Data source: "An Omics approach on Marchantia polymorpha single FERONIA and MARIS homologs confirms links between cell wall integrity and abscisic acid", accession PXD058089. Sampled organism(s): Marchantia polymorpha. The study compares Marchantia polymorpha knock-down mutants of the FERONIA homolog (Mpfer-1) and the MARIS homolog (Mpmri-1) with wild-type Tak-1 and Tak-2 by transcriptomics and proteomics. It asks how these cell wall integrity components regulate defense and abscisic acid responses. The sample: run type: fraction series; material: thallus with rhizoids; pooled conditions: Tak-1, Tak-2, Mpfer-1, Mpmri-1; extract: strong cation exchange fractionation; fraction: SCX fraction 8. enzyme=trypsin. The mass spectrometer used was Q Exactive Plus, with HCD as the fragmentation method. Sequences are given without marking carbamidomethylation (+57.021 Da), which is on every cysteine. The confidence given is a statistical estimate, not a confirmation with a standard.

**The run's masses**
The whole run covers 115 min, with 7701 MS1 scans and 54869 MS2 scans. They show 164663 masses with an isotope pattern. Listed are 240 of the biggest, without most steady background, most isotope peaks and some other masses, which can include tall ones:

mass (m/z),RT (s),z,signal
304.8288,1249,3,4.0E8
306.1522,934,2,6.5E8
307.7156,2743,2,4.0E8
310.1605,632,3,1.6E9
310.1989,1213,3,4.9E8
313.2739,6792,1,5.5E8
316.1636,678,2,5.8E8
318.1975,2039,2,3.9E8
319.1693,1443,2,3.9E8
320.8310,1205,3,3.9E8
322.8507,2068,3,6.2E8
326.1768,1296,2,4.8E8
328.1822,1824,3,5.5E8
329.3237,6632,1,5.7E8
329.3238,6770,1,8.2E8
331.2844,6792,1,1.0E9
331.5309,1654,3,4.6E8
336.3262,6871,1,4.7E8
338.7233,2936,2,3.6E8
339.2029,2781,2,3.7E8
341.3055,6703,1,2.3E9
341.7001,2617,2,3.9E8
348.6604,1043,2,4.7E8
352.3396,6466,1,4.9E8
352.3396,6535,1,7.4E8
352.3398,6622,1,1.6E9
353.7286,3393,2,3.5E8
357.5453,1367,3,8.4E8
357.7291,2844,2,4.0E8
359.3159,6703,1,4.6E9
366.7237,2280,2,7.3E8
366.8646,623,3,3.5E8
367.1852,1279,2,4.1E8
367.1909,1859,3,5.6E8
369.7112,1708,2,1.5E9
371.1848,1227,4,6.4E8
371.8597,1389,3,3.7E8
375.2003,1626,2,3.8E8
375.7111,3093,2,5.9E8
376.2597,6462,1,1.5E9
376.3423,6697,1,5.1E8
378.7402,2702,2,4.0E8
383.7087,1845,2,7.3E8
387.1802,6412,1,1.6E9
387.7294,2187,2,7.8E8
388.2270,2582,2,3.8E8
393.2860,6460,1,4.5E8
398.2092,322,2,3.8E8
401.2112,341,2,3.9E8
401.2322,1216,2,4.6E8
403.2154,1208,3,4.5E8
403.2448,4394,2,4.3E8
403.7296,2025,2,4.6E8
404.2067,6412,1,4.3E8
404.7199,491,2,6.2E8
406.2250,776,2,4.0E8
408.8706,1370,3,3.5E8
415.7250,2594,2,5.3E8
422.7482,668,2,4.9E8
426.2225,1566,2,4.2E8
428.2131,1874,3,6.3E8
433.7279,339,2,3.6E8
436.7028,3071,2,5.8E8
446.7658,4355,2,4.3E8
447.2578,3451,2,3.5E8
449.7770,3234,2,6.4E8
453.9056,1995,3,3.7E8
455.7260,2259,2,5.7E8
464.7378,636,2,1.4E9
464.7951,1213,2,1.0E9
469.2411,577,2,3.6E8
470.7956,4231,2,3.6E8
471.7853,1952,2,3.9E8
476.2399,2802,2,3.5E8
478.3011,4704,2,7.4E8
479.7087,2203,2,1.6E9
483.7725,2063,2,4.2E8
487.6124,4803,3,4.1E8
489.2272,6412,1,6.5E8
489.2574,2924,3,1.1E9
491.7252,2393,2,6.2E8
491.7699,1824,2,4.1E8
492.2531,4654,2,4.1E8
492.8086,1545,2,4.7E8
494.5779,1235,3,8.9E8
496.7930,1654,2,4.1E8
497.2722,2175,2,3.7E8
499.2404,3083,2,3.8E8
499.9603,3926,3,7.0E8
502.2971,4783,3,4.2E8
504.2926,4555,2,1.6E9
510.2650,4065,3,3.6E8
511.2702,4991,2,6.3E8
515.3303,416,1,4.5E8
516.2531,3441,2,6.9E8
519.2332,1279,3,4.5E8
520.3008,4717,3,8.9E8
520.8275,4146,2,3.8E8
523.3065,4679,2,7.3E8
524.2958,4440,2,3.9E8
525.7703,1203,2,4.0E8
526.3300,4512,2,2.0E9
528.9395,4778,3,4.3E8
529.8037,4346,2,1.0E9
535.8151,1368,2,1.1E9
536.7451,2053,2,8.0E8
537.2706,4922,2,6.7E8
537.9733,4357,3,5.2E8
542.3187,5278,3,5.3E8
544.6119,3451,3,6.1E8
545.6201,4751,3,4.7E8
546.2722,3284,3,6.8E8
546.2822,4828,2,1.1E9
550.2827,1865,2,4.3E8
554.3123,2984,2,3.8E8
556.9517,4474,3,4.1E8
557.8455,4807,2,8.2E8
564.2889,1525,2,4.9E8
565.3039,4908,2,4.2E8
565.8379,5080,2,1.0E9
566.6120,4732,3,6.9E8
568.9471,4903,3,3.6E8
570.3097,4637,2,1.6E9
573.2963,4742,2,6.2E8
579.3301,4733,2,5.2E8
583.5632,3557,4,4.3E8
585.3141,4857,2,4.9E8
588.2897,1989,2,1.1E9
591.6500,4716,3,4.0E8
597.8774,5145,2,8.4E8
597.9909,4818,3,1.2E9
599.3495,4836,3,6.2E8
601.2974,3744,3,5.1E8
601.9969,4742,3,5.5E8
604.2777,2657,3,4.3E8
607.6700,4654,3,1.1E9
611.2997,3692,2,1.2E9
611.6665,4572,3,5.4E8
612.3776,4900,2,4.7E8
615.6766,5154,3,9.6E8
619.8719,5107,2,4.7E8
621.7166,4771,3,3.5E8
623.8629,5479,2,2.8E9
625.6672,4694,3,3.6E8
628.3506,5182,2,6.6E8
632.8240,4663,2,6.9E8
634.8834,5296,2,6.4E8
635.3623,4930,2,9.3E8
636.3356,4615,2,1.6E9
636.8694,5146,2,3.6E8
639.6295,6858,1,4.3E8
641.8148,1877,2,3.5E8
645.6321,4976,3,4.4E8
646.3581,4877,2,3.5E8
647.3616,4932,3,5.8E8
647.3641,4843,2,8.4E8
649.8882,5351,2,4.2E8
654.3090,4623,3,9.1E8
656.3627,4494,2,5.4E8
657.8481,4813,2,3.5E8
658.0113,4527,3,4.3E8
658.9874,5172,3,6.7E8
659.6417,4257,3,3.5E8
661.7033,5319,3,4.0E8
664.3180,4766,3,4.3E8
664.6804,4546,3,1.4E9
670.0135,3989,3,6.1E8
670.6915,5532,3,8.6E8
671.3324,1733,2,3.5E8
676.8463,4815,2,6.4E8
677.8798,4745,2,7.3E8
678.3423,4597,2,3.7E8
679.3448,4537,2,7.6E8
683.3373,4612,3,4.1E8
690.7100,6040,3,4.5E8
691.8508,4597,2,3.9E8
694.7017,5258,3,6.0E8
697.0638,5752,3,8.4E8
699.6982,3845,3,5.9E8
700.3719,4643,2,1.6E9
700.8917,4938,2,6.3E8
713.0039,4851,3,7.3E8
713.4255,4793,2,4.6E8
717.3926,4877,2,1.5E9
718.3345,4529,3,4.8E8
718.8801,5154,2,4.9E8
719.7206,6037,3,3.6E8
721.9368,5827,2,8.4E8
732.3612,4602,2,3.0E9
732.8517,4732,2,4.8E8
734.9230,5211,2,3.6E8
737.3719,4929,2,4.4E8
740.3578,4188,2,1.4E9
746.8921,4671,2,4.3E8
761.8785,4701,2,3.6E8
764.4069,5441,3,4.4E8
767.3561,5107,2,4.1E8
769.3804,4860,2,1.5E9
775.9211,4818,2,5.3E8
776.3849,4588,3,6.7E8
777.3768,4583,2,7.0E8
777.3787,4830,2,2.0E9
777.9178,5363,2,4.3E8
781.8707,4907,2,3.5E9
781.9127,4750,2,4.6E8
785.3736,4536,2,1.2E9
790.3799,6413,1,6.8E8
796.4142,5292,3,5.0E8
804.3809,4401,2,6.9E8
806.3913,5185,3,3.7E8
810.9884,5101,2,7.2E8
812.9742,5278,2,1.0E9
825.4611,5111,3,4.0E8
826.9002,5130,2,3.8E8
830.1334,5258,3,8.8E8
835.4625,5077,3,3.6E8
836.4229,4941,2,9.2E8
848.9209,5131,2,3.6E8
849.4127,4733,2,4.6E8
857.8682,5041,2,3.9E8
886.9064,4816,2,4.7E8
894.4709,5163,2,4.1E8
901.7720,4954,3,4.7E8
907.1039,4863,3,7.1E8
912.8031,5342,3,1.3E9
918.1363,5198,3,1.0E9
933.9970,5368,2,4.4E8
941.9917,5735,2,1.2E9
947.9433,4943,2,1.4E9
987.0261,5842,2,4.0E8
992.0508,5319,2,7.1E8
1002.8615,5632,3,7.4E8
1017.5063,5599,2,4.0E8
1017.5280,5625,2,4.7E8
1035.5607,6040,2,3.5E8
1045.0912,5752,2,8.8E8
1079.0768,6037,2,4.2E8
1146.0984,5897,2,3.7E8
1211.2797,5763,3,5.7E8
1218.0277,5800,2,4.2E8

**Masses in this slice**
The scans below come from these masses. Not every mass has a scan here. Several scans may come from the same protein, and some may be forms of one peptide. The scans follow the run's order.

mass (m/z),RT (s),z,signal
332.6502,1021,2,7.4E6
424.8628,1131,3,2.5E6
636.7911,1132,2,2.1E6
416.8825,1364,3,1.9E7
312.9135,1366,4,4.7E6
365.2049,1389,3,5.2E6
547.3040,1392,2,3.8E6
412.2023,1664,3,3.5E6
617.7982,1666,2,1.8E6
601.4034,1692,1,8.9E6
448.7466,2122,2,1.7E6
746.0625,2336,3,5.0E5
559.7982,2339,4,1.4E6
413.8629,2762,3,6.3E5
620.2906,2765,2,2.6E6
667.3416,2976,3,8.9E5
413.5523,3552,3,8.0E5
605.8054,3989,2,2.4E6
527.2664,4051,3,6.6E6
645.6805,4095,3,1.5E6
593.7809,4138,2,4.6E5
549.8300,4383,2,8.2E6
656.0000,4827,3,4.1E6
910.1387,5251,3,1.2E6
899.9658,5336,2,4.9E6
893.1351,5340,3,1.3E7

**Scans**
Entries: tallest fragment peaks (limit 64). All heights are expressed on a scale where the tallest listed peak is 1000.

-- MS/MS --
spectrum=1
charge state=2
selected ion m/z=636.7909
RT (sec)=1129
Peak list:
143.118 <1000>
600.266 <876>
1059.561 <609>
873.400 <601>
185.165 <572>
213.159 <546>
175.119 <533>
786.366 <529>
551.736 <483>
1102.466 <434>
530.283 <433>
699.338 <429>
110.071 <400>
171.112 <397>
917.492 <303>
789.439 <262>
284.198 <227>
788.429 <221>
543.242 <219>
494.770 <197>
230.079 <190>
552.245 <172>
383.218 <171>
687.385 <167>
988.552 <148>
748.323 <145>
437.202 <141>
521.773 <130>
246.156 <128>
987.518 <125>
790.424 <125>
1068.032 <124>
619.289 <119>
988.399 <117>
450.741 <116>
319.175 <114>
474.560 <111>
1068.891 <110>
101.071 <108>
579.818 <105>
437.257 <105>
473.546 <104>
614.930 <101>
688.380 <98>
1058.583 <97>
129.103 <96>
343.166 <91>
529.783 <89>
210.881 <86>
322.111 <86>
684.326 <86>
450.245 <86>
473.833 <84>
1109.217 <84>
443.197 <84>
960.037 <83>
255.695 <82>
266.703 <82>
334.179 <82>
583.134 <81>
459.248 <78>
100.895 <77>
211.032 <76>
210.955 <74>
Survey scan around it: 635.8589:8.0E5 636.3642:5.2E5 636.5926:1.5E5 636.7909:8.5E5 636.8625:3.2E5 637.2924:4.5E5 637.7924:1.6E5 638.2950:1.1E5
Peptide call: GINDSSVGCHAR
ID confidence: confident, 99%
Protein: beta-galactosidase (Mp_5g08290, A0AAF6BG74)
Annotated peaks: 143.118 [a2], 600.266 [y5], 873.400 [y8], 175.119 [y1], 786.366 [y7], 551.736 [y10^2], 1102.466 [y10], 699.338 [y6], 110.071 [imm. H], 171.112 [b2], 543.242 [y4], 230.079 [ND internal], 383.218 [y3], 437.202 [y8^2], 246.156 [y2]

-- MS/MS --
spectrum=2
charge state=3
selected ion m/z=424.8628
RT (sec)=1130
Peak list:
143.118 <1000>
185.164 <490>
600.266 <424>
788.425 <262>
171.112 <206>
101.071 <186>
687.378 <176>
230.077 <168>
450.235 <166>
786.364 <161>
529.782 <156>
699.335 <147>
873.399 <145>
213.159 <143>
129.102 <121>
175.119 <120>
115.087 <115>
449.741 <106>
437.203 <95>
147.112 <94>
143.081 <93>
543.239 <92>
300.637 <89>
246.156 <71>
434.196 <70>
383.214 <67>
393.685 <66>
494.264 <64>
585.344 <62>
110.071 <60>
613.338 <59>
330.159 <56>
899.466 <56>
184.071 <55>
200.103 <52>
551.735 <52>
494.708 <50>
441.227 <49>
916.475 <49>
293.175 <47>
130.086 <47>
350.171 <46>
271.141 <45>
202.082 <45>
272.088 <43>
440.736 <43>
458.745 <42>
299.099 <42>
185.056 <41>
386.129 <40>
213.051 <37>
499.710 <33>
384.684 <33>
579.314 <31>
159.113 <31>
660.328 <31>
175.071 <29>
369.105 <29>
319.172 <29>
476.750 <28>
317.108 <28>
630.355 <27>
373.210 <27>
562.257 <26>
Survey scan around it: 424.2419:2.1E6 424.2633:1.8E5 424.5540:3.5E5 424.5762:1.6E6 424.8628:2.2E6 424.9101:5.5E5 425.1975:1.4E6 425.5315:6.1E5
Same neutral mass as scan 1, at another charge and at about the same time. The peaks in common include that scan's y3, y4, y5, y6, y7, y8, y8^2 and y10^2.
Peptide call: GINDSSVGCHAR
ID confidence: confident, 99%
Protein: beta-galactosidase (Mp_5g08290, A0AAF6BG74)
Annotated peaks: 143.118 [a2], 600.266 [y5], 171.112 [b2], 230.077 [ND internal], 786.364 [y7], 699.335 [y6], 873.399 [y8], 175.119 [y1], 437.203 [y8^2], 543.239 [y4], 300.637 [y5^2], 246.156 [y2], 383.214 [y3], 393.685 [y7^2], 110.071 [imm. H], 551.735 [y10^2], 350.171 [y6^2], 202.082 [ND-CO internal], 299.099 [NDS-H2O internal], 384.684 [y7-H2O^2], 175.071 [SS internal], 317.108 [NDS internal]
Probably mixed in: LVAAQTGTRPEK/3 at m/z 424.24, with 147.112 [y1], 213.159 [b2], 373.210 [y3], 630.355 [y5], 687.378 [y6], 788.425 [y7]

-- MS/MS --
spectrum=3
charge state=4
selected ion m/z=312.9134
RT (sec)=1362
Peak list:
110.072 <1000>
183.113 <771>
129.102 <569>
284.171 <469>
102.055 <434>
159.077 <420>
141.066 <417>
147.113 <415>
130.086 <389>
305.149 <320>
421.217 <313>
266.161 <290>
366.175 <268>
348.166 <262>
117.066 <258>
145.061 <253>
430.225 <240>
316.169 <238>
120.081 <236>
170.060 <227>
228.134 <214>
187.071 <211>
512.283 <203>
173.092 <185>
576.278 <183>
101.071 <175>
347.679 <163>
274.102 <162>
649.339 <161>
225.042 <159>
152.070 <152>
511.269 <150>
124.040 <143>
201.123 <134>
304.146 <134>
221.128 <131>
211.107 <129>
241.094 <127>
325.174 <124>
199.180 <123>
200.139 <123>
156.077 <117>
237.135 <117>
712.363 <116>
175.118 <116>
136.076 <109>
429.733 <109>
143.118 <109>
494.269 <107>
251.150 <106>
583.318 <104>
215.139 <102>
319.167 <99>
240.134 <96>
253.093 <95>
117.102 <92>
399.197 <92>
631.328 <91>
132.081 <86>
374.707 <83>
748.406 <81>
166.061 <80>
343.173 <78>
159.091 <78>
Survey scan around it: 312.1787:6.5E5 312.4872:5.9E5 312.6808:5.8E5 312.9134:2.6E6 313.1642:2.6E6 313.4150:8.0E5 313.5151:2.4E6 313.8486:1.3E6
Peptide call: SGEVQVHLDHK
ID confidence: confident, 99%
Protein: beta-galactosidase (Mp_5g08290, A0AAF6BG74)
Annotated peaks: 110.072 [imm. H], 129.102 [y1-H2O], 284.171 [y2], 102.055 [imm. E], 147.113 [y1], 130.086 [y1-NH3], 266.161 [y2-H2O], 366.175 [HLD internal], 117.066 [a2], 145.061 [b2], 430.225 [y7-NH3^2], 316.169 [y5-H2O^2], 512.283 [y4], 101.071 [imm. Q], 274.102 [b3], 649.339 [y5], 325.174 [y5^2], 429.733 [y7-H2O^2], 494.269 [y4-H2O], 399.197 [y3], 631.328 [y5-H2O], 374.707 [y6^2], 748.406 [y6]

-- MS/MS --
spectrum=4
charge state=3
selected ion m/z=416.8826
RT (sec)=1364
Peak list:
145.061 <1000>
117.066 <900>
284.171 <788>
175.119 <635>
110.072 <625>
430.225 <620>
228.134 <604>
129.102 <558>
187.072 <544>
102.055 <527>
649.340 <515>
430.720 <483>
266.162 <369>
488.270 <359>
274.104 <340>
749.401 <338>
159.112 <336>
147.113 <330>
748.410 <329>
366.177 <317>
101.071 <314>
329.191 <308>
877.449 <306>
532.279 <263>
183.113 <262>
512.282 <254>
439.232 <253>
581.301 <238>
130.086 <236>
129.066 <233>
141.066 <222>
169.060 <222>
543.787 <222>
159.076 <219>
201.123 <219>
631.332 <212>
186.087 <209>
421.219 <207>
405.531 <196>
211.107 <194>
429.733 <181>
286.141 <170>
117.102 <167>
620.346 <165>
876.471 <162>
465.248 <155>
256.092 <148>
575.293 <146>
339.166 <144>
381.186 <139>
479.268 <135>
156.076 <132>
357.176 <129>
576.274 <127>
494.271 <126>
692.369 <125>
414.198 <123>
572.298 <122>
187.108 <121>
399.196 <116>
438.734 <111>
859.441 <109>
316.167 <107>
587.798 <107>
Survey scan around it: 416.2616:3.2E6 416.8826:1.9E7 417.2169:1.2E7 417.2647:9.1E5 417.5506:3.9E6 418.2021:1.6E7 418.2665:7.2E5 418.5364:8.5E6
The same neutral mass as scan 3, in a different charge state and at about the same time. Shared peaks include scan 3's b2, b3, y1, y2, y3, y4, y5 and y6.
Peptide call: SGEVQVHLDHK
ID confidence: confident, 99%
Protein: beta-galactosidase (Mp_5g08290, A0AAF6BG74)
Annotated peaks: 145.061 [b2], 117.066 [a2], 284.171 [y2], 110.072 [imm. H], 430.225 [y7-NH3^2], 228.134 [VQ internal], 129.102 [y1-H2O], 187.072 [GE internal], 102.055 [imm. E], 649.340 [y5], 266.162 [y2-H2O], 488.270 [y8^2], 274.104 [b3], 147.113 [y1], 748.410 [y6], 366.177 [HLD internal], 101.071 [imm. Q], 512.282 [y4], 581.301 [y10^2], 130.086 [y1-NH3], 169.060 [GE-H2O internal], 543.787 [y9-H2O^2], 159.076 [GE-CO internal], 631.332 [y5-H2O], 429.733 [y7-H2O^2], 286.141 [GEV internal], 876.471 [y7], 465.248 [VHLD internal], 256.092 [b3-H2O], 339.166 [EVQ-H2O internal], 381.186 [y3-H2O], 479.268 [y8-H2O^2], 357.176 [EVQ internal], 494.271 [y4-H2O], 414.198 [GEVQ internal], 572.298 [y10-H2O^2], 399.196 [y3], 438.734 [y7^2], 859.441 [y7-NH3], 316.167 [y5-H2O^2]

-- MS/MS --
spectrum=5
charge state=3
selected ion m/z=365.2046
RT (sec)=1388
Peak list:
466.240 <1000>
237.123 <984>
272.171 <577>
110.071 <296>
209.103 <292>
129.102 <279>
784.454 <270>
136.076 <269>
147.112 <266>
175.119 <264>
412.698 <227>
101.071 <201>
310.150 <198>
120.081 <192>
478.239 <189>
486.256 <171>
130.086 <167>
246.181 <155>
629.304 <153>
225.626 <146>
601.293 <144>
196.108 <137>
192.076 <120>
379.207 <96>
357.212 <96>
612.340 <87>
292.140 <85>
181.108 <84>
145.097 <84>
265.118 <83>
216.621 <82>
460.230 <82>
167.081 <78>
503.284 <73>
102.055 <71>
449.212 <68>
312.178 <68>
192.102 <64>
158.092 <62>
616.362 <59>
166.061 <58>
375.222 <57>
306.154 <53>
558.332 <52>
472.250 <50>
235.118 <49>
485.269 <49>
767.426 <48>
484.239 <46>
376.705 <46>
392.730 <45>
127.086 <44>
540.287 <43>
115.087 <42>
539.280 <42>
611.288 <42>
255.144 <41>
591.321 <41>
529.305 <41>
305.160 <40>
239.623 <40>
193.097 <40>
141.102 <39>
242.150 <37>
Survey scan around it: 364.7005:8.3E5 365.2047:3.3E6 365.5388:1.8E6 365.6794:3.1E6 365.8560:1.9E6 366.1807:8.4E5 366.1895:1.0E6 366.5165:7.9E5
Peptide call: TAHPALQEVK
ID confidence: confident, 99%
Protein: beta-galactosidase (Mp_5g08290, A0AAF6BG74)
Annotated peaks: 110.071 [imm. H], 129.102 [y1-H2O], 784.454 [y7], 147.112 [y1], 101.071 [imm. Q], 310.150 [b3], 478.239 [b5], 486.256 [y4-NH3], 130.086 [y1-NH3], 246.181 [y2], 357.212 [y3-H2O], 292.140 [b3-H2O], 145.097 [a2], 460.230 [b5-H2O], 503.284 [y4], 102.055 [imm. E], 616.362 [y5], 375.222 [y3], 306.154 [AHP internal], 485.269 [y4-H2O], 767.426 [y7-NH3], 392.730 [y7^2], 539.280 [PALQE internal], 591.321 [b6], 239.623 [b5^2]

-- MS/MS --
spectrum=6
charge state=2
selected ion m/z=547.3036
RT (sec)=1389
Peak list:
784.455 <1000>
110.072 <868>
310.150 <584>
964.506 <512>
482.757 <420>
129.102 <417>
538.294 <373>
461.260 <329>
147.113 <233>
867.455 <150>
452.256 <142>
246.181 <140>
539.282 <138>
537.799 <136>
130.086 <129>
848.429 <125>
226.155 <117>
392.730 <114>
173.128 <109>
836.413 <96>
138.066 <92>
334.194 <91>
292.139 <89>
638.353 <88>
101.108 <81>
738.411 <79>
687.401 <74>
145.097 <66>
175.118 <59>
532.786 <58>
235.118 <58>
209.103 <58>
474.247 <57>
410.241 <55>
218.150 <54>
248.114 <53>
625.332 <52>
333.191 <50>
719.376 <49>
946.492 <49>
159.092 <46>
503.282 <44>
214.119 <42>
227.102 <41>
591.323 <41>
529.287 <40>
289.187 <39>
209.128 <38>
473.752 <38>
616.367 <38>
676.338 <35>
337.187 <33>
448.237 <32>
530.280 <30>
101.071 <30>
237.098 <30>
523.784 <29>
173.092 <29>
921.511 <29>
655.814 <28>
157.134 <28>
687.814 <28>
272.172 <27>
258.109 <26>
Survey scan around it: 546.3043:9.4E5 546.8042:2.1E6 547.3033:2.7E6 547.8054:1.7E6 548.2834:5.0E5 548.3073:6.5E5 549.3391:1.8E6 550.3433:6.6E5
Same neutral mass as scan 5, in a different charge state and at about the same time. Recurring here: scan 5's b3, b6, y1, y2, y4, y5, y7 and y7^2.
Peptide call: TAHPALQEVK
ID confidence: confident, 99%
Protein: beta-galactosidase (Mp_5g08290, A0AAF6BG74)
Annotated peaks: 784.455 [y7], 110.072 [imm. H], 310.150 [b3], 129.102 [y1-H2O], 538.294 [precursor-H2O^2], 461.260 [y8^2], 147.113 [y1], 452.256 [y8-H2O^2], 246.181 [y2], 539.282 [PALQE internal], 130.086 [y1-NH3], 848.429 [b8], 392.730 [y7^2], 292.139 [b3-H2O], 638.353 [PALQEV internal], 101.108 [imm. K], 687.401 [y6], 145.097 [a2], 235.118 [HP internal], 209.103 [AH internal], 474.247 [b9^2], 410.241 [PALQ internal], 719.376 [b7], 503.282 [y4], 591.323 [b6], 616.367 [y5], 101.071 [imm. Q], 173.092 [b2], 921.511 [y8], 258.109 [QE internal]

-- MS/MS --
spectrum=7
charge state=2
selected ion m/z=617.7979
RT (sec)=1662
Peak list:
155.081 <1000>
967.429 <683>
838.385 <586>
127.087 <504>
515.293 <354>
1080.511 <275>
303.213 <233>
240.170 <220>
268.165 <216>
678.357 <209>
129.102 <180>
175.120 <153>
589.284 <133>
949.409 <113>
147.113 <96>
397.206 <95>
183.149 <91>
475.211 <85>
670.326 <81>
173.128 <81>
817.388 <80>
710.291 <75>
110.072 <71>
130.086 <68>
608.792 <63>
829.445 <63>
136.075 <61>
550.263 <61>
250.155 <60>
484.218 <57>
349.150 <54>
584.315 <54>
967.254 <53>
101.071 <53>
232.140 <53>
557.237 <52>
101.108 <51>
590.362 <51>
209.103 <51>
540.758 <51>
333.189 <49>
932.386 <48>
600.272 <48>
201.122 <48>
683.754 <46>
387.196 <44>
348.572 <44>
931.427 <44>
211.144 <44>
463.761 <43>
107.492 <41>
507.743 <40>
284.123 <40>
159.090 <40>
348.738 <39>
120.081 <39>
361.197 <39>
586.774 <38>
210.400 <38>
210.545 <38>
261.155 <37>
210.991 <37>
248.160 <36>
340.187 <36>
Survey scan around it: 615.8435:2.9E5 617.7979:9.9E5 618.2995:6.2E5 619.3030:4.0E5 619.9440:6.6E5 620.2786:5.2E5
Peptide call: GPIECYPDRK
ID confidence: confident, 99%
Protein: beta-galactosidase (Mp_5g08290, A0AAF6BG74)
Annotated peaks: 155.081 [b2], 967.429 [y7], 838.385 [y6], 127.087 [a2], 515.293 [y4], 1080.511 [y8], 303.213 [y2], 240.170 [a3], 268.165 [b3], 678.357 [y5], 129.102 [y1-H2O], 589.284 [y9^2], 949.409 [y7-H2O], 147.113 [y1], 397.206 [b4], 183.149 [PI-CO internal], 475.211 [y7-H2O^2], 130.086 [y1-NH3], 608.792 [precursor-H2O^2], 136.075 [imm. Y], 250.155 [b3-H2O], 484.218 [y7^2], 557.237 [b5], 101.108 [imm. K], 540.758 [y8^2], 932.386 [b8], 211.144 [PI internal], 340.187 [PIE internal]

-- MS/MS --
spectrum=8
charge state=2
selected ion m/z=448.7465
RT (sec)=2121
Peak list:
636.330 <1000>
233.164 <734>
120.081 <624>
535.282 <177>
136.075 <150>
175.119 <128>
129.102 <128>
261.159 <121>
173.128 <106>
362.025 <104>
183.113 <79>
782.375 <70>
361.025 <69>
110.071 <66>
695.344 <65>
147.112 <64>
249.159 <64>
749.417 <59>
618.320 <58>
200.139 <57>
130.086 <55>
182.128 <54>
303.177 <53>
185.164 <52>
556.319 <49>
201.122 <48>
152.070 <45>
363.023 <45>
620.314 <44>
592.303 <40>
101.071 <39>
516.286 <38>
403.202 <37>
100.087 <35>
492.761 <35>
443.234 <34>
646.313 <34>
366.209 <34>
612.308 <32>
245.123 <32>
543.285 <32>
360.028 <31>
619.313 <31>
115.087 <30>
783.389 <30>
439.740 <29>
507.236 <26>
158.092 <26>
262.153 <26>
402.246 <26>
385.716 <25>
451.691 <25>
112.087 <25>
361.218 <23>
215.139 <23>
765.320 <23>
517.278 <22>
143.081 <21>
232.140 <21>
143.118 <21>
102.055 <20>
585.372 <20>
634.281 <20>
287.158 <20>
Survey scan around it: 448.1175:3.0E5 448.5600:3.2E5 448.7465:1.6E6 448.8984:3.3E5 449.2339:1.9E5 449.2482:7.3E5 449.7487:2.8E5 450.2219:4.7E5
Peptide call: FITSSVSR
ID confidence: confident, 99%
Protein: SMP-30/Gluconolactonase/LRE-like region domain-containing protein (MARPO_0040s0001, A0A2R6WNE1)
Annotated peaks: 636.330 [y6], 233.164 [a2], 120.081 [imm. F], 535.282 [y5], 175.119 [y1], 261.159 [b2], 749.417 [y7], 618.320 [y6-H2O], 366.209 [y7-H2O^2], 245.123 [y2-NH3], 439.740 [precursor-H2O^2], 158.092 [y1-NH3], 262.153 [y2], 112.087 [imm. R-NH3], 361.218 [y3], 215.139 [IT internal]

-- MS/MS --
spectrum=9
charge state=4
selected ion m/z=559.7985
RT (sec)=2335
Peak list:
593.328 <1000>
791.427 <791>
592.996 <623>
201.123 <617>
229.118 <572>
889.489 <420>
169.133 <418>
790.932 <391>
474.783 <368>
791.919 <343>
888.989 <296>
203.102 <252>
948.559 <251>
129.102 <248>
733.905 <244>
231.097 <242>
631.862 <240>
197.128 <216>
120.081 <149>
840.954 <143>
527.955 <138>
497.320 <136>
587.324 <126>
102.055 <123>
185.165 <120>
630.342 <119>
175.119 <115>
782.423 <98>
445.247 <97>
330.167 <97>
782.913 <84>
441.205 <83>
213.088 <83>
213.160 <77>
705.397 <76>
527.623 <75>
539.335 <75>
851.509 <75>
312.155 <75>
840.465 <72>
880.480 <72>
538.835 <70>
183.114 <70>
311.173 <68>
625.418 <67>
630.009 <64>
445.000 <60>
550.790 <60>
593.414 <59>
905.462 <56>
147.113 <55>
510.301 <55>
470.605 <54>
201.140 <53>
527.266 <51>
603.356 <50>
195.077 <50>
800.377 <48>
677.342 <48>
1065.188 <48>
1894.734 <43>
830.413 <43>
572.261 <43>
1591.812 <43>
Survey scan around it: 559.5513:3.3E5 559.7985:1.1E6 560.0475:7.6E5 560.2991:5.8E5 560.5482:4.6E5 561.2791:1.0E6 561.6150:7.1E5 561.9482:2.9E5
Peptide call: VETEPVNGFGEKPPEKPKPR via the M+1 peak
ID confidence: tentative, 55%
Other possibilities: VETEPVN[+0.9840]GFGEKPPEKPKPR - tentative, 40%
A deamidated peptide is hard to tell from a heavier isotope of the unmodified one.
Protein: Protein kinase domain-containing protein (AXG93_3271s1050, A0A176VPD0)
Annotated peaks (top candidate): 593.328 [y16^3 13C], 791.427 [y14^2 13C], 592.996 [y16^3], 201.123 [a2], 229.118 [b2], 889.489 [y16^2 13C], 169.133 [PV-CO internal], 790.932 [y14^2], 474.783 [y8^2], 888.989 [y16^2], 203.102 [ET-CO internal], 948.559 [y8], 733.905 [y13^2], 231.097 [ET internal], 631.862 [y11^2], 197.128 [PV internal], 120.081 [imm. F], 527.955 [y14^3 13C], 497.320 [y4], 102.055 [imm. E], 175.119 [y1], 782.423 [y14-NH3^2], 330.167 [b3], 213.088 [ET-H2O internal], 705.397 [y12^2], 527.623 [y14^3], 539.335 [y9^2 13C], 851.509 [y7], 312.155 [b3-H2O], 840.465 [y15^2], 880.480 [y16-NH3^2], 538.835 [y9^2], 311.173 [PVN internal], 625.418 [y5], 470.605 [y12^3], 603.356 [y10^2]

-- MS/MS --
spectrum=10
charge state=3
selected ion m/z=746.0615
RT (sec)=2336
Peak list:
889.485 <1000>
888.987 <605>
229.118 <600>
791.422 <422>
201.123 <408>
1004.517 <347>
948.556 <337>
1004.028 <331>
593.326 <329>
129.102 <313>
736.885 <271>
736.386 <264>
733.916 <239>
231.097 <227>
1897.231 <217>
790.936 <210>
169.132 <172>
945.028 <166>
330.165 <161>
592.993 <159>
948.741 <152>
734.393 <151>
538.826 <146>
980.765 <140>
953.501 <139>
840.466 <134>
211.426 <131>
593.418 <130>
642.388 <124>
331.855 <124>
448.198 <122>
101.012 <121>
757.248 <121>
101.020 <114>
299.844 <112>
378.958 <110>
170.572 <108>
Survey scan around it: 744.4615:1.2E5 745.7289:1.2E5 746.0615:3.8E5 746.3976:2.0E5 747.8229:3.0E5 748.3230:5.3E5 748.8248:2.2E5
Peptide call: VETEPVNGFGEKPPEKPKPR via the M+1 peak
ID confidence: leaning, 80%
Other possibilities: VETEPVN[+0.9840]GFGEKPPEKPKPR - doubtful, 10%
A deamidated peptide is hard to tell from a heavier isotope of the unmodified one.
Protein: Protein kinase domain-containing protein (AXG93_3271s1050, A0A176VPD0)
Annotated peaks (top candidate): 889.485 [y16^2 13C], 888.987 [y16^2], 229.118 [b2], 201.123 [a2], 948.556 [y8], 1004.028 [y18^2], 733.916 [y13^2], 790.936 [y14^2], 330.165 [b3], 538.826 [y9^2], 953.501 [y17^2], 840.466 [y15^2]

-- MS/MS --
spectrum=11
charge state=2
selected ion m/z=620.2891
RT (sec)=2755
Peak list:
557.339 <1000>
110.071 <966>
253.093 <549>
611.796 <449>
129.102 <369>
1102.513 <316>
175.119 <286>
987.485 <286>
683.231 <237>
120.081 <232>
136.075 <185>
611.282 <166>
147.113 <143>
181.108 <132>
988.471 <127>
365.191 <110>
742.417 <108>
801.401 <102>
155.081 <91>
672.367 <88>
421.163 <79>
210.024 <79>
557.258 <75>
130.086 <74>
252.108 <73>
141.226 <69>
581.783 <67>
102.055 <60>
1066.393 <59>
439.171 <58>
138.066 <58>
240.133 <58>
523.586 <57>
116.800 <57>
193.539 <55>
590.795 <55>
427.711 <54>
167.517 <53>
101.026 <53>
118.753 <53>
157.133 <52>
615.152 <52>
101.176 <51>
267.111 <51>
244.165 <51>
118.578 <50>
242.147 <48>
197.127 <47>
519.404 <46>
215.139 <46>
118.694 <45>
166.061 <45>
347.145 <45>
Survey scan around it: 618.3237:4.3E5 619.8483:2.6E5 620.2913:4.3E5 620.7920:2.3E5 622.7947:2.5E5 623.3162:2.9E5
Peptide call: HDWEDPSVVR
ID confidence: confident, 99%
Protein: beta-galactosidase (Mp_5g08290, A0AAF6BG74)
Annotated peaks: 557.339 [y5], 110.071 [imm. H], 253.093 [b2], 1102.513 [y9], 175.119 [y1], 987.485 [y8], 611.282 [precursor-H2O^2], 801.401 [y7], 672.367 [y6], 421.163 [b3-H2O], 102.055 [imm. E], 439.171 [b3]

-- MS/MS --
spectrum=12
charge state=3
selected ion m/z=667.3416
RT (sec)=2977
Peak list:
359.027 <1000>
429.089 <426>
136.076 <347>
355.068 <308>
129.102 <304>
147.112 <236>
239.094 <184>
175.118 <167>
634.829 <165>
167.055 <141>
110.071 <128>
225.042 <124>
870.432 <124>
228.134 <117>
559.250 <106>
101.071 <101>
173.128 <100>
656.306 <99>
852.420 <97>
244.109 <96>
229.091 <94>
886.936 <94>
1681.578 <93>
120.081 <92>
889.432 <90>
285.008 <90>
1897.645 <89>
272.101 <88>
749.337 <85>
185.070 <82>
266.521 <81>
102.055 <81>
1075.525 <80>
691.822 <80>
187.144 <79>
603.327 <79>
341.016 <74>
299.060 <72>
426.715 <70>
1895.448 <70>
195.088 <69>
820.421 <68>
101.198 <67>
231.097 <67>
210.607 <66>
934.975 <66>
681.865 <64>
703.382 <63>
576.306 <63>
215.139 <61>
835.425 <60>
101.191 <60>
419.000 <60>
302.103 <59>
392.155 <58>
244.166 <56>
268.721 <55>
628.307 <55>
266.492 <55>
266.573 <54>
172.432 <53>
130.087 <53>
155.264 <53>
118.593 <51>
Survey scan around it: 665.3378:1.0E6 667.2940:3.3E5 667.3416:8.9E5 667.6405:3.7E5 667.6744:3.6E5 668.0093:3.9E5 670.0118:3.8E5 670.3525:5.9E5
Peptide call: no peptide assigned

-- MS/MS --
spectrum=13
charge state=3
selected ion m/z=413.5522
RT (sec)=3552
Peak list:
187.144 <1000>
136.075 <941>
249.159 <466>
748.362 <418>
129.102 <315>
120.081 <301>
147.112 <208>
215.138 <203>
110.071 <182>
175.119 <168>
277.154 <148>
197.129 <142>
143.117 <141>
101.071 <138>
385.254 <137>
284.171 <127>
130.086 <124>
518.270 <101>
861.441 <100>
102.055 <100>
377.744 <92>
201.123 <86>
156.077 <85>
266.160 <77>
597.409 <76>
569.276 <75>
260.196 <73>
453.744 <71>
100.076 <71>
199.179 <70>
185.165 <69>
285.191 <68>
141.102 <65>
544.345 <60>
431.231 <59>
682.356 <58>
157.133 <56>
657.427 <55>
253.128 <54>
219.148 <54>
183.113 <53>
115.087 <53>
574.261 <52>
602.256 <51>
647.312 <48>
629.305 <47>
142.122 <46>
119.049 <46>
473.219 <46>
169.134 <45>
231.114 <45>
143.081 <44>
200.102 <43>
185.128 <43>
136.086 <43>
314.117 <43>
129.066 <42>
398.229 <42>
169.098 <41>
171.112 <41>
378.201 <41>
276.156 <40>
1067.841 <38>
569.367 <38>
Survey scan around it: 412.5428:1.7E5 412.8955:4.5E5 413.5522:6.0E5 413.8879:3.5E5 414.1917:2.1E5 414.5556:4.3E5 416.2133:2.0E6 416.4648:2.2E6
Peptide call: TLYLTESFHK
ID confidence: confident, 99%
Protein: SMP-30/Gluconolactonase/LRE-like region domain-containing protein (MARPO_0040s0001, A0A2R6WNE1)
Annotated peaks: 187.144 [a2], 136.075 [imm. Y], 249.159 [LY-CO internal], 748.362 [y6], 129.102 [y1-H2O], 120.081 [imm. F], 147.112 [y1], 215.138 [b2], 110.071 [imm. H], 277.154 [LY internal], 197.129 [b2-H2O], 284.171 [y2], 130.086 [y1-NH3], 518.270 [y4], 861.441 [y7], 102.055 [imm. E], 266.160 [y2-H2O], 647.312 [y5], 629.305 [y5-H2O], 378.201 [b3]

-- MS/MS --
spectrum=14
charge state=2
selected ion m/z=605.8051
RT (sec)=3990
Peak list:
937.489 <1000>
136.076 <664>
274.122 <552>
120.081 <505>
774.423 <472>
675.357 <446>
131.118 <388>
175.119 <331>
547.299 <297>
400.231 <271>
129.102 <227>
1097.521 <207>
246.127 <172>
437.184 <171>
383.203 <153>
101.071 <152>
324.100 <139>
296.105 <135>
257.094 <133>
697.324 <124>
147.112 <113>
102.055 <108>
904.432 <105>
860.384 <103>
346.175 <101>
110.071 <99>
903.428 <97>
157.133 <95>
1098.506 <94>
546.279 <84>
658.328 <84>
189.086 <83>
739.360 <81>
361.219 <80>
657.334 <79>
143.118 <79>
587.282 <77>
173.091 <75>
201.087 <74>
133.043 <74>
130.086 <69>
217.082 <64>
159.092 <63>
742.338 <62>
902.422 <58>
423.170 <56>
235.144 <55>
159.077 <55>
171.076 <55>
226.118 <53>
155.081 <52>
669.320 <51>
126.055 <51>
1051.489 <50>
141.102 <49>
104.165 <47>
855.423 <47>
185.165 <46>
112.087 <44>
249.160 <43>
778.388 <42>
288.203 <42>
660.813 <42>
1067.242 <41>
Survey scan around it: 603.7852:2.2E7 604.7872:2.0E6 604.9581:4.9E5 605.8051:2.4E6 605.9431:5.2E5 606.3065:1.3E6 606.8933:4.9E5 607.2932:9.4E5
Peptide call: ICYVQFPQR
ID confidence: confident, 99%
Protein: Uncharacterized protein (AXG93_593s1040, A0A176WP54)
Annotated peaks: 937.489 [y7], 136.076 [imm. Y], 274.122 [b2], 120.081 [imm. F], 774.423 [y6], 675.357 [y5], 175.119 [y1], 547.299 [y4], 400.231 [y3], 1097.521 [y8], 246.127 [a2], 437.184 [b3], 383.203 [y3-NH3], 101.071 [imm. Q], 324.100 [CY internal], 296.105 [CY-CO internal], 658.328 [y5-NH3], 133.043 [imm. C(cam)], 423.170 [CYV internal], 226.118 [PQ internal], 112.087 [imm. R-NH3]

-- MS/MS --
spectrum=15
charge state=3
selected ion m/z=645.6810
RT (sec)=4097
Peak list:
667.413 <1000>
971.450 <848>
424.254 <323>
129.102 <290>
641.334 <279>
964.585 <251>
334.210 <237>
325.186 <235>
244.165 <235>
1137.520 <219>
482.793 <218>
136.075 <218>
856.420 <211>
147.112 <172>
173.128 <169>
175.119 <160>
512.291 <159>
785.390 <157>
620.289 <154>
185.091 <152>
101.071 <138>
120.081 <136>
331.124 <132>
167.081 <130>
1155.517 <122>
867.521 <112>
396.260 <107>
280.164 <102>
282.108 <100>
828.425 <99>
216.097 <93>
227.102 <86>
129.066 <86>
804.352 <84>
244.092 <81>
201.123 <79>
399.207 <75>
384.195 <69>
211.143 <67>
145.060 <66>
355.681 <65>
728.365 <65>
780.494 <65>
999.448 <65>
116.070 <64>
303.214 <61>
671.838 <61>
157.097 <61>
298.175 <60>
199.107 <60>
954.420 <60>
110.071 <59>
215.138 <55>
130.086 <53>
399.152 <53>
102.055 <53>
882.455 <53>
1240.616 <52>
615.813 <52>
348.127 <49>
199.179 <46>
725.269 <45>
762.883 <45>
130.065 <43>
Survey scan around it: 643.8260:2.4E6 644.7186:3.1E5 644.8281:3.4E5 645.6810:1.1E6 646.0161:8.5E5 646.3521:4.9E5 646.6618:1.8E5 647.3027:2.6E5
Peptide call: RNQIESGADPSIPLNVPK
ID confidence: confident, 99%
Protein: Uncharacterized protein (AXG93_593s1040, A0A176WP54)
Annotated peaks: 667.413 [y6], 971.450 [b9], 424.254 [PLNV internal], 129.102 [y1-H2O], 641.334 [b5], 964.585 [y9], 334.210 [y6^2], 325.186 [PLN internal], 244.165 [y2], 1137.520 [b11-H2O], 482.793 [y9^2], 856.420 [b8], 147.112 [y1], 173.128 [SI-CO internal], 512.291 [b4], 785.390 [b7], 185.091 [PS internal], 101.071 [imm. Q], 331.124 [SGAD internal], 167.081 [PS-H2O internal], 867.521 [y8], 280.164 [PSI-H2O internal], 828.425 [a8], 216.097 [SGA internal], 129.066 [GA internal], 244.092 [GAD internal], 201.123 [SI internal], 399.207 [b3], 384.195 [b7-H2O^2], 211.143 [IP internal], 145.060 [SG internal], 355.681 [b6-H2O^2], 728.365 [b6], 780.494 [y7], 157.097 [PS-CO internal], 298.175 [PSI internal], 954.420 [b9-NH3], 130.086 [y1-NH3], 102.055 [imm. E]

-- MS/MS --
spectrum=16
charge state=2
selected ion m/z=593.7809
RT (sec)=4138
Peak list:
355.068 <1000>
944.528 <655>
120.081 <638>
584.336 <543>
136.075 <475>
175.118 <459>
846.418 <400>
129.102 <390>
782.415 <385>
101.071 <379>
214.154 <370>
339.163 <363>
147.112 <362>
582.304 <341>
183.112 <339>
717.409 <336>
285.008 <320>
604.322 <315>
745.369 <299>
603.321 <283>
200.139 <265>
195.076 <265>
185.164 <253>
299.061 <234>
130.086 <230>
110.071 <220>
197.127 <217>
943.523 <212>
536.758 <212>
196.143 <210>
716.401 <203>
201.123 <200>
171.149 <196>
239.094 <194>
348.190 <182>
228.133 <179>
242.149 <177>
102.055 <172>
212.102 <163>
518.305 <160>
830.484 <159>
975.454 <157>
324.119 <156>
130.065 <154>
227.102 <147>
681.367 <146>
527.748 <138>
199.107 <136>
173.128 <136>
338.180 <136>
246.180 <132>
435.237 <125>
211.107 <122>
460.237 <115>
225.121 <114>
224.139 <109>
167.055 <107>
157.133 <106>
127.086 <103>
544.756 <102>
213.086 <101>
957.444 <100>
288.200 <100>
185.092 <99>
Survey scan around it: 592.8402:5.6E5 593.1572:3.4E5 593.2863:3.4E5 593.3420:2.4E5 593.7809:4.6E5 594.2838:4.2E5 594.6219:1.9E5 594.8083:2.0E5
Peptide call: NPETYFM[+15.9949]IR
ID confidence: confident, 99%
Protein: Uncharacterized protein (AXG93_593s1040, A0A176WP54)
Annotated peaks: 120.081 [imm. F], 136.075 [imm. Y], 175.118 [y1], 846.418 [y6], 782.415 [y6-CH4SO], 582.304 [y4], 745.369 [y5], 195.076 [b2-NH3], 536.758 [y8^2], 102.055 [imm. E], 212.102 [b2], 518.305 [y4-CH4SO], 975.454 [y7], 324.119 [b3-NH3], 681.367 [y5-CH4SO], 527.748 [y8-H2O^2], 435.237 [y3], 957.444 [y7-H2O], 288.200 [y2]

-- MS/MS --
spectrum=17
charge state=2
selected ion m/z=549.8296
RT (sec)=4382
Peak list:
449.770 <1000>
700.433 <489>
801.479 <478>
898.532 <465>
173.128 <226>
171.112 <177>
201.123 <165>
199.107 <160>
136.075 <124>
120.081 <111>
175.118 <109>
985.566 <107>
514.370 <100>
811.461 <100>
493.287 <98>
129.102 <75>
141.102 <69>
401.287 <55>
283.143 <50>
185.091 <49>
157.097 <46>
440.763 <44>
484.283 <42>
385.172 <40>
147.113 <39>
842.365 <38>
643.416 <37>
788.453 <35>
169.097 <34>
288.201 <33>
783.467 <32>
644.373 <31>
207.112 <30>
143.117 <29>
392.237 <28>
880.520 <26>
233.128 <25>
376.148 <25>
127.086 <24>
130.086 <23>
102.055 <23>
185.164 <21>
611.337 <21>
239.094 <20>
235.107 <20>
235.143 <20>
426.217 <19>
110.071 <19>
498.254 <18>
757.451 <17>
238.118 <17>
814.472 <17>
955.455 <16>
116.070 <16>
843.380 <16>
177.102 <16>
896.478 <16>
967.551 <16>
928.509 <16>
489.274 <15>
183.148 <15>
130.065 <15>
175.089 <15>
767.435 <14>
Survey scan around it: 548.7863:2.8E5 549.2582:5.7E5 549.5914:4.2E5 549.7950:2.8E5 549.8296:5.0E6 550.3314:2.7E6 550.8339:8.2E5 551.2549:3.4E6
Peptide call: ISPTGELLLR
ID confidence: confident, 99%
Protein: SMP-30/Gluconolactonase/LRE-like region domain-containing protein (MARPO_0040s0001, A0A2R6WNE1)
Annotated peaks: 449.770 [y8^2], 700.433 [y6], 801.479 [y7], 898.532 [y8], 173.128 [a2], 171.112 [PT-CO internal], 201.123 [b2], 199.107 [PT internal], 175.118 [y1], 985.566 [y9], 514.370 [y4], 811.461 [b8], 493.287 [y9^2], 401.287 [y3], 185.091 [SP internal], 157.097 [SP-CO internal], 440.763 [y8-H2O^2], 484.283 [y9-H2O^2], 385.172 [PTGE internal], 643.416 [y5], 288.201 [y2], 783.467 [y7-H2O], 392.237 [y7-H2O^2], 880.520 [y8-H2O], 102.055 [imm. E], 611.337 [PTGELL internal], 498.254 [PTGEL internal], 967.551 [y9-H2O]

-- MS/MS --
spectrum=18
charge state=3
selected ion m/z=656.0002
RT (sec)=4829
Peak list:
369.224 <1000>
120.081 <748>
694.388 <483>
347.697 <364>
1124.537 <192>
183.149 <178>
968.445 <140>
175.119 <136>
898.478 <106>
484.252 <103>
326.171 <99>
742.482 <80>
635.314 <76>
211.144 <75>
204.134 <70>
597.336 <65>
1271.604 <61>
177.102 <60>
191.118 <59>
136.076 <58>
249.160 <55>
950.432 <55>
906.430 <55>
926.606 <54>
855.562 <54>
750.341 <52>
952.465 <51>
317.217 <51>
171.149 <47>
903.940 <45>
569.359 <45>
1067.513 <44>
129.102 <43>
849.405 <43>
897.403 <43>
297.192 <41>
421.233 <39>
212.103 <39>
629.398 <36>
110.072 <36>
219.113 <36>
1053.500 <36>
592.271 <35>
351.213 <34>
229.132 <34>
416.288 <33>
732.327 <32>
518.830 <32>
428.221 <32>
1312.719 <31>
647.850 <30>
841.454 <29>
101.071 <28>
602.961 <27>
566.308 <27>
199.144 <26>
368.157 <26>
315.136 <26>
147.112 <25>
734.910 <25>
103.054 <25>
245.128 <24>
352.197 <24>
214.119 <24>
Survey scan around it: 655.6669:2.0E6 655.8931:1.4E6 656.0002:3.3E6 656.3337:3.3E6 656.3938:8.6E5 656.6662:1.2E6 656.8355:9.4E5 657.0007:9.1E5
Peptide call: FAPLHEDSAVGFPIDPPR via the M+1 peak
ID confidence: confident, 99%
Protein: Protein kinase domain-containing protein (AXG93_3271s1050, A0A176VPD0)
Annotated peaks: 369.224 [y3], 120.081 [imm. F], 694.388 [y6], 347.697 [y6^2], 1124.537 [b11], 183.149 [PL-CO internal], 968.445 [b9], 175.119 [y1], 898.478 [y8], 484.252 [y4], 326.171 [PID internal], 211.144 [PL internal], 597.336 [y5], 1271.604 [b12], 191.118 [a2], 950.432 [b9-H2O], 1067.513 [b10], 897.403 [b8], 421.233 [y7^2], 110.072 [imm. H], 219.113 [b2], 592.271 [PLHED internal], 351.213 [y3-H2O], 841.454 [y7], 566.308 [b5], 245.128 [FP internal], 352.197 [y3-NH3]

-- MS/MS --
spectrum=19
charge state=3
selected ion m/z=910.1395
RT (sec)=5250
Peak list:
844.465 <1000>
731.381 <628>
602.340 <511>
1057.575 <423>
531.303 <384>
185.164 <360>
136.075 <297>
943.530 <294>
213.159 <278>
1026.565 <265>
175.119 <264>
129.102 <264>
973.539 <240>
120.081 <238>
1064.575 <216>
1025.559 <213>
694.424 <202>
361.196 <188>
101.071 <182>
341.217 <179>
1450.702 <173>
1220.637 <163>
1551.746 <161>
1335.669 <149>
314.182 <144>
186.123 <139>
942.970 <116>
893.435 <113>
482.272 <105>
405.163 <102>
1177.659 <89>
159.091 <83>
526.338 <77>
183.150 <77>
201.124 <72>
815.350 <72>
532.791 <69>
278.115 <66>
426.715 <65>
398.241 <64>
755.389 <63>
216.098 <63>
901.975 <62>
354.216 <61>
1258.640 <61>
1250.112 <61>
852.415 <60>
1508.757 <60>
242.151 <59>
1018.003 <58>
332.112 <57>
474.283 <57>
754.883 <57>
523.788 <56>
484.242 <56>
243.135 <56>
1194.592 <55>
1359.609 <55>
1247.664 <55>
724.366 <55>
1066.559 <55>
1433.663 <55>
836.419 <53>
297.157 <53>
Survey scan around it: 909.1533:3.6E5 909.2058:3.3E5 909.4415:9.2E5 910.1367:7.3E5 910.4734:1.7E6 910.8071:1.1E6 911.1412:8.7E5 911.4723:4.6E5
Peptide call: VLQGKPAPGSELTDDYNVLEAGLWR
ID confidence: confident, 99%
Protein: Aminomethyltransferase folate-binding domain-containing protein (Mp_3g16870, A0AAF6B1M0)
Annotated peaks: 844.465 [y7], 731.381 [y6], 602.340 [y5], 1057.575 [y9], 531.303 [y4], 185.164 [a2], 136.075 [imm. Y], 943.530 [y8], 213.159 [b2], 175.119 [y1], 1064.575 [b11], 694.424 [b7], 361.196 [y2], 101.071 [imm. Q], 341.217 [b3], 1450.702 [y12], 1220.637 [y10], 1551.746 [y13], 1335.669 [y11], 314.182 [QGK internal], 186.123 [GK internal], 942.970 [b18^2], 893.435 [b17^2], 1177.659 [b12], 159.091 [imm. W], 526.338 [b5], 532.791 [b11^2], 278.115 [YN internal], 398.241 [b4], 755.389 [b15^2 13C], 354.216 [GKPA internal], 1258.640 [y23^2], 1250.112 [y23-NH3^2], 1508.757 [b15], 242.151 [LQ internal], 1018.003 [y18^2], 332.112 [TDD internal], 474.283 [y3], 754.883 [b15^2], 523.788 [b11-H2O^2], 484.242 [PGSEL internal], 243.135 [EL internal], 1194.592 [y22^2], 1433.663 [y12-NH3], 836.419 [b16^2]

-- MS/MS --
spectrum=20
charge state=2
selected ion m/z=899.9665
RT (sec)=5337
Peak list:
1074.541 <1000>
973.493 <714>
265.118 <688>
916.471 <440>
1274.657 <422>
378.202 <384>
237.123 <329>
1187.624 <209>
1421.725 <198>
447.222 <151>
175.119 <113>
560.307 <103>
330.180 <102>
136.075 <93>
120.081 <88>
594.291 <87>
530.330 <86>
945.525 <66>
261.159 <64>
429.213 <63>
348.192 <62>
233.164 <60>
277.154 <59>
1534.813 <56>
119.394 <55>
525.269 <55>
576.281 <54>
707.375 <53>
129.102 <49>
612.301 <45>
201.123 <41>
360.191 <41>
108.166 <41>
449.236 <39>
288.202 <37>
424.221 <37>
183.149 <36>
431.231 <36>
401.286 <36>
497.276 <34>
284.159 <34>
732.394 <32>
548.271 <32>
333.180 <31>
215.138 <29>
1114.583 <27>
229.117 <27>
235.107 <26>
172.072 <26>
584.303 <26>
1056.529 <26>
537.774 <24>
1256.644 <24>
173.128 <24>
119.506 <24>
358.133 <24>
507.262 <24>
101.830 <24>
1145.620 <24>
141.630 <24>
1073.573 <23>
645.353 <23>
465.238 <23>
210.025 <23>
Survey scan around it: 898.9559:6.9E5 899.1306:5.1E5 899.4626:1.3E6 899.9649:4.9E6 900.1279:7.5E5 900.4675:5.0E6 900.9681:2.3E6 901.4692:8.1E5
Peptide call: TYLFSITGPSSDELLR
ID confidence: confident, 99%
Protein: Aminomethyltransferase folate-binding domain-containing protein (Mp_3g16870, A0AAF6B1M0)
Annotated peaks: 1074.541 [y10], 973.493 [y9], 265.118 [b2], 916.471 [y8], 1274.657 [y12], 378.202 [b3], 237.123 [a2], 1187.624 [y11], 1421.725 [y13], 175.119 [y1], 330.180 [LFS-H2O internal], 136.075 [imm. Y], 120.081 [imm. F], 594.291 [b5-H2O], 530.330 [y4], 261.159 [LF internal], 348.192 [LFS internal], 233.164 [LF-CO internal], 277.154 [YL internal], 1534.813 [y14], 525.269 [b4], 707.375 [b6-H2O], 612.301 [b5], 201.123 [SI internal], 360.191 [b3-H2O], 449.236 [FSIT internal], 288.202 [y2], 424.221 [YLF internal], 401.286 [y3], 497.276 [a4], 732.394 [y6], 215.138 [IT internal], 235.107 [FS internal], 584.303 [a5], 1056.529 [y10-H2O], 537.774 [y10^2], 1256.644 [y12-H2O], 173.128 [SI-CO internal], 507.262 [b4-H2O], 645.353 [y5]

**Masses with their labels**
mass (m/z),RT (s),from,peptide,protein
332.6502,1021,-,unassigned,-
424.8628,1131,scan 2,GINDSSVGCHAR,beta-galactosidase (A0AAF6BG74)
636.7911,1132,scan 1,GINDSSVGCHAR,beta-galactosidase (A0AAF6BG74)
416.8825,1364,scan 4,SGEVQVHLDHK,beta-galactosidase (A0AAF6BG74)
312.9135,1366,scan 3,SGEVQVHLDHK,beta-galactosidase (A0AAF6BG74)
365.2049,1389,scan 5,TAHPALQEVK,beta-galactosidase (A0AAF6BG74)
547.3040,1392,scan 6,TAHPALQEVK,beta-galactosidase (A0AAF6BG74)
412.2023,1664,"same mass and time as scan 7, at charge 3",GPIECYPDRK,beta-galactosidase (A0AAF6BG74)
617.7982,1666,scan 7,GPIECYPDRK,beta-galactosidase (A0AAF6BG74)
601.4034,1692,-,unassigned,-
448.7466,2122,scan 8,FITSSVSR,SMP-30/Gluconolactonase/LRE-like region domain-containing protein (A0A2R6WNE1)
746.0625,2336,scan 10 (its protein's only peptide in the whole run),VETEPVNGFGEKPPEKPKPR via the M+1 peak (uncertain),Protein kinase domain-containing protein (A0A176VPD0) (rests on one peptide)
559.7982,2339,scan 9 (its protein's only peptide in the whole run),VETEPVNGFGEKPPEKPKPR via the M+1 peak (uncertain),Protein kinase domain-containing protein (A0A176VPD0) (rests on one peptide)
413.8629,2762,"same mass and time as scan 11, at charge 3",HDWEDPSVVR,beta-galactosidase (A0AAF6BG74)
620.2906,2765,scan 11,HDWEDPSVVR,beta-galactosidase (A0AAF6BG74)
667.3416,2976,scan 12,unassigned,-
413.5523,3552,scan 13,TLYLTESFHK,SMP-30/Gluconolactonase/LRE-like region domain-containing protein (A0A2R6WNE1)
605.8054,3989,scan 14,ICYVQFPQR,Uncharacterized protein (A0A176WP54)
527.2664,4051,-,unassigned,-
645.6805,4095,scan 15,RNQIESGADPSIPLNVPK,Uncharacterized protein (A0A176WP54)
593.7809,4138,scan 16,NPETYFM[+15.9949]IR,Uncharacterized protein (A0A176WP54)
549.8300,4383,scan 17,ISPTGELLLR,SMP-30/Gluconolactonase/LRE-like region domain-containing protein (A0A2R6WNE1)
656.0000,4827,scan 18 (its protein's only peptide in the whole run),FAPLHEDSAVGFPIDPPR via the M+1 peak,Protein kinase domain-containing protein (A0A176VPD0) (rests on one peptide)
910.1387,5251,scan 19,VLQGKPAPGSELTDDYNVLEAGLWR,Aminomethyltransferase folate-binding domain-containing protein (A0AAF6B1M0)
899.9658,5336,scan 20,TYLFSITGPSSDELLR,Aminomethyltransferase folate-binding domain-containing protein (A0AAF6B1M0)
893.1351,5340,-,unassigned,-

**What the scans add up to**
- Scans 1, 2, 3, 4, 5, 6, 7 and 11: 5 peptides of beta-galactosidase (Mp_5g08290, A0AAF6BG74). These scans cover residues 93-102, 412-423, 742-751, 1058-1067 and 1146-1156 of its 1207 residues.
- Scans 8, 13 and 17: 3 peptides of SMP-30/Gluconolactonase/LRE-like region domain-containing protein (MARPO_0040s0001, A0A2R6WNE1). These scans cover residues 38-45, 229-238 and 304-313 of its 370 residues.
- Scans 9, 10 and 18: 2 peptides of Protein kinase domain-containing protein (AXG93_3271s1050, A0A176VPD0). These scans cover residues 45-64 and 548-565 of its 913 residues.
- Scans 14, 15 and 16: 3 peptides of Uncharacterized protein (AXG93_593s1040, A0A176WP54). These scans cover residues 484-492, 546-563 and 693-701 of its 1183 residues.
- Scans 19 and 20: 2 peptides of Aminomethyltransferase folate-binding domain-containing protein (Mp_3g16870, A0AAF6B1M0). These scans cover residues 219-234 and 306-330 of its 433 residues.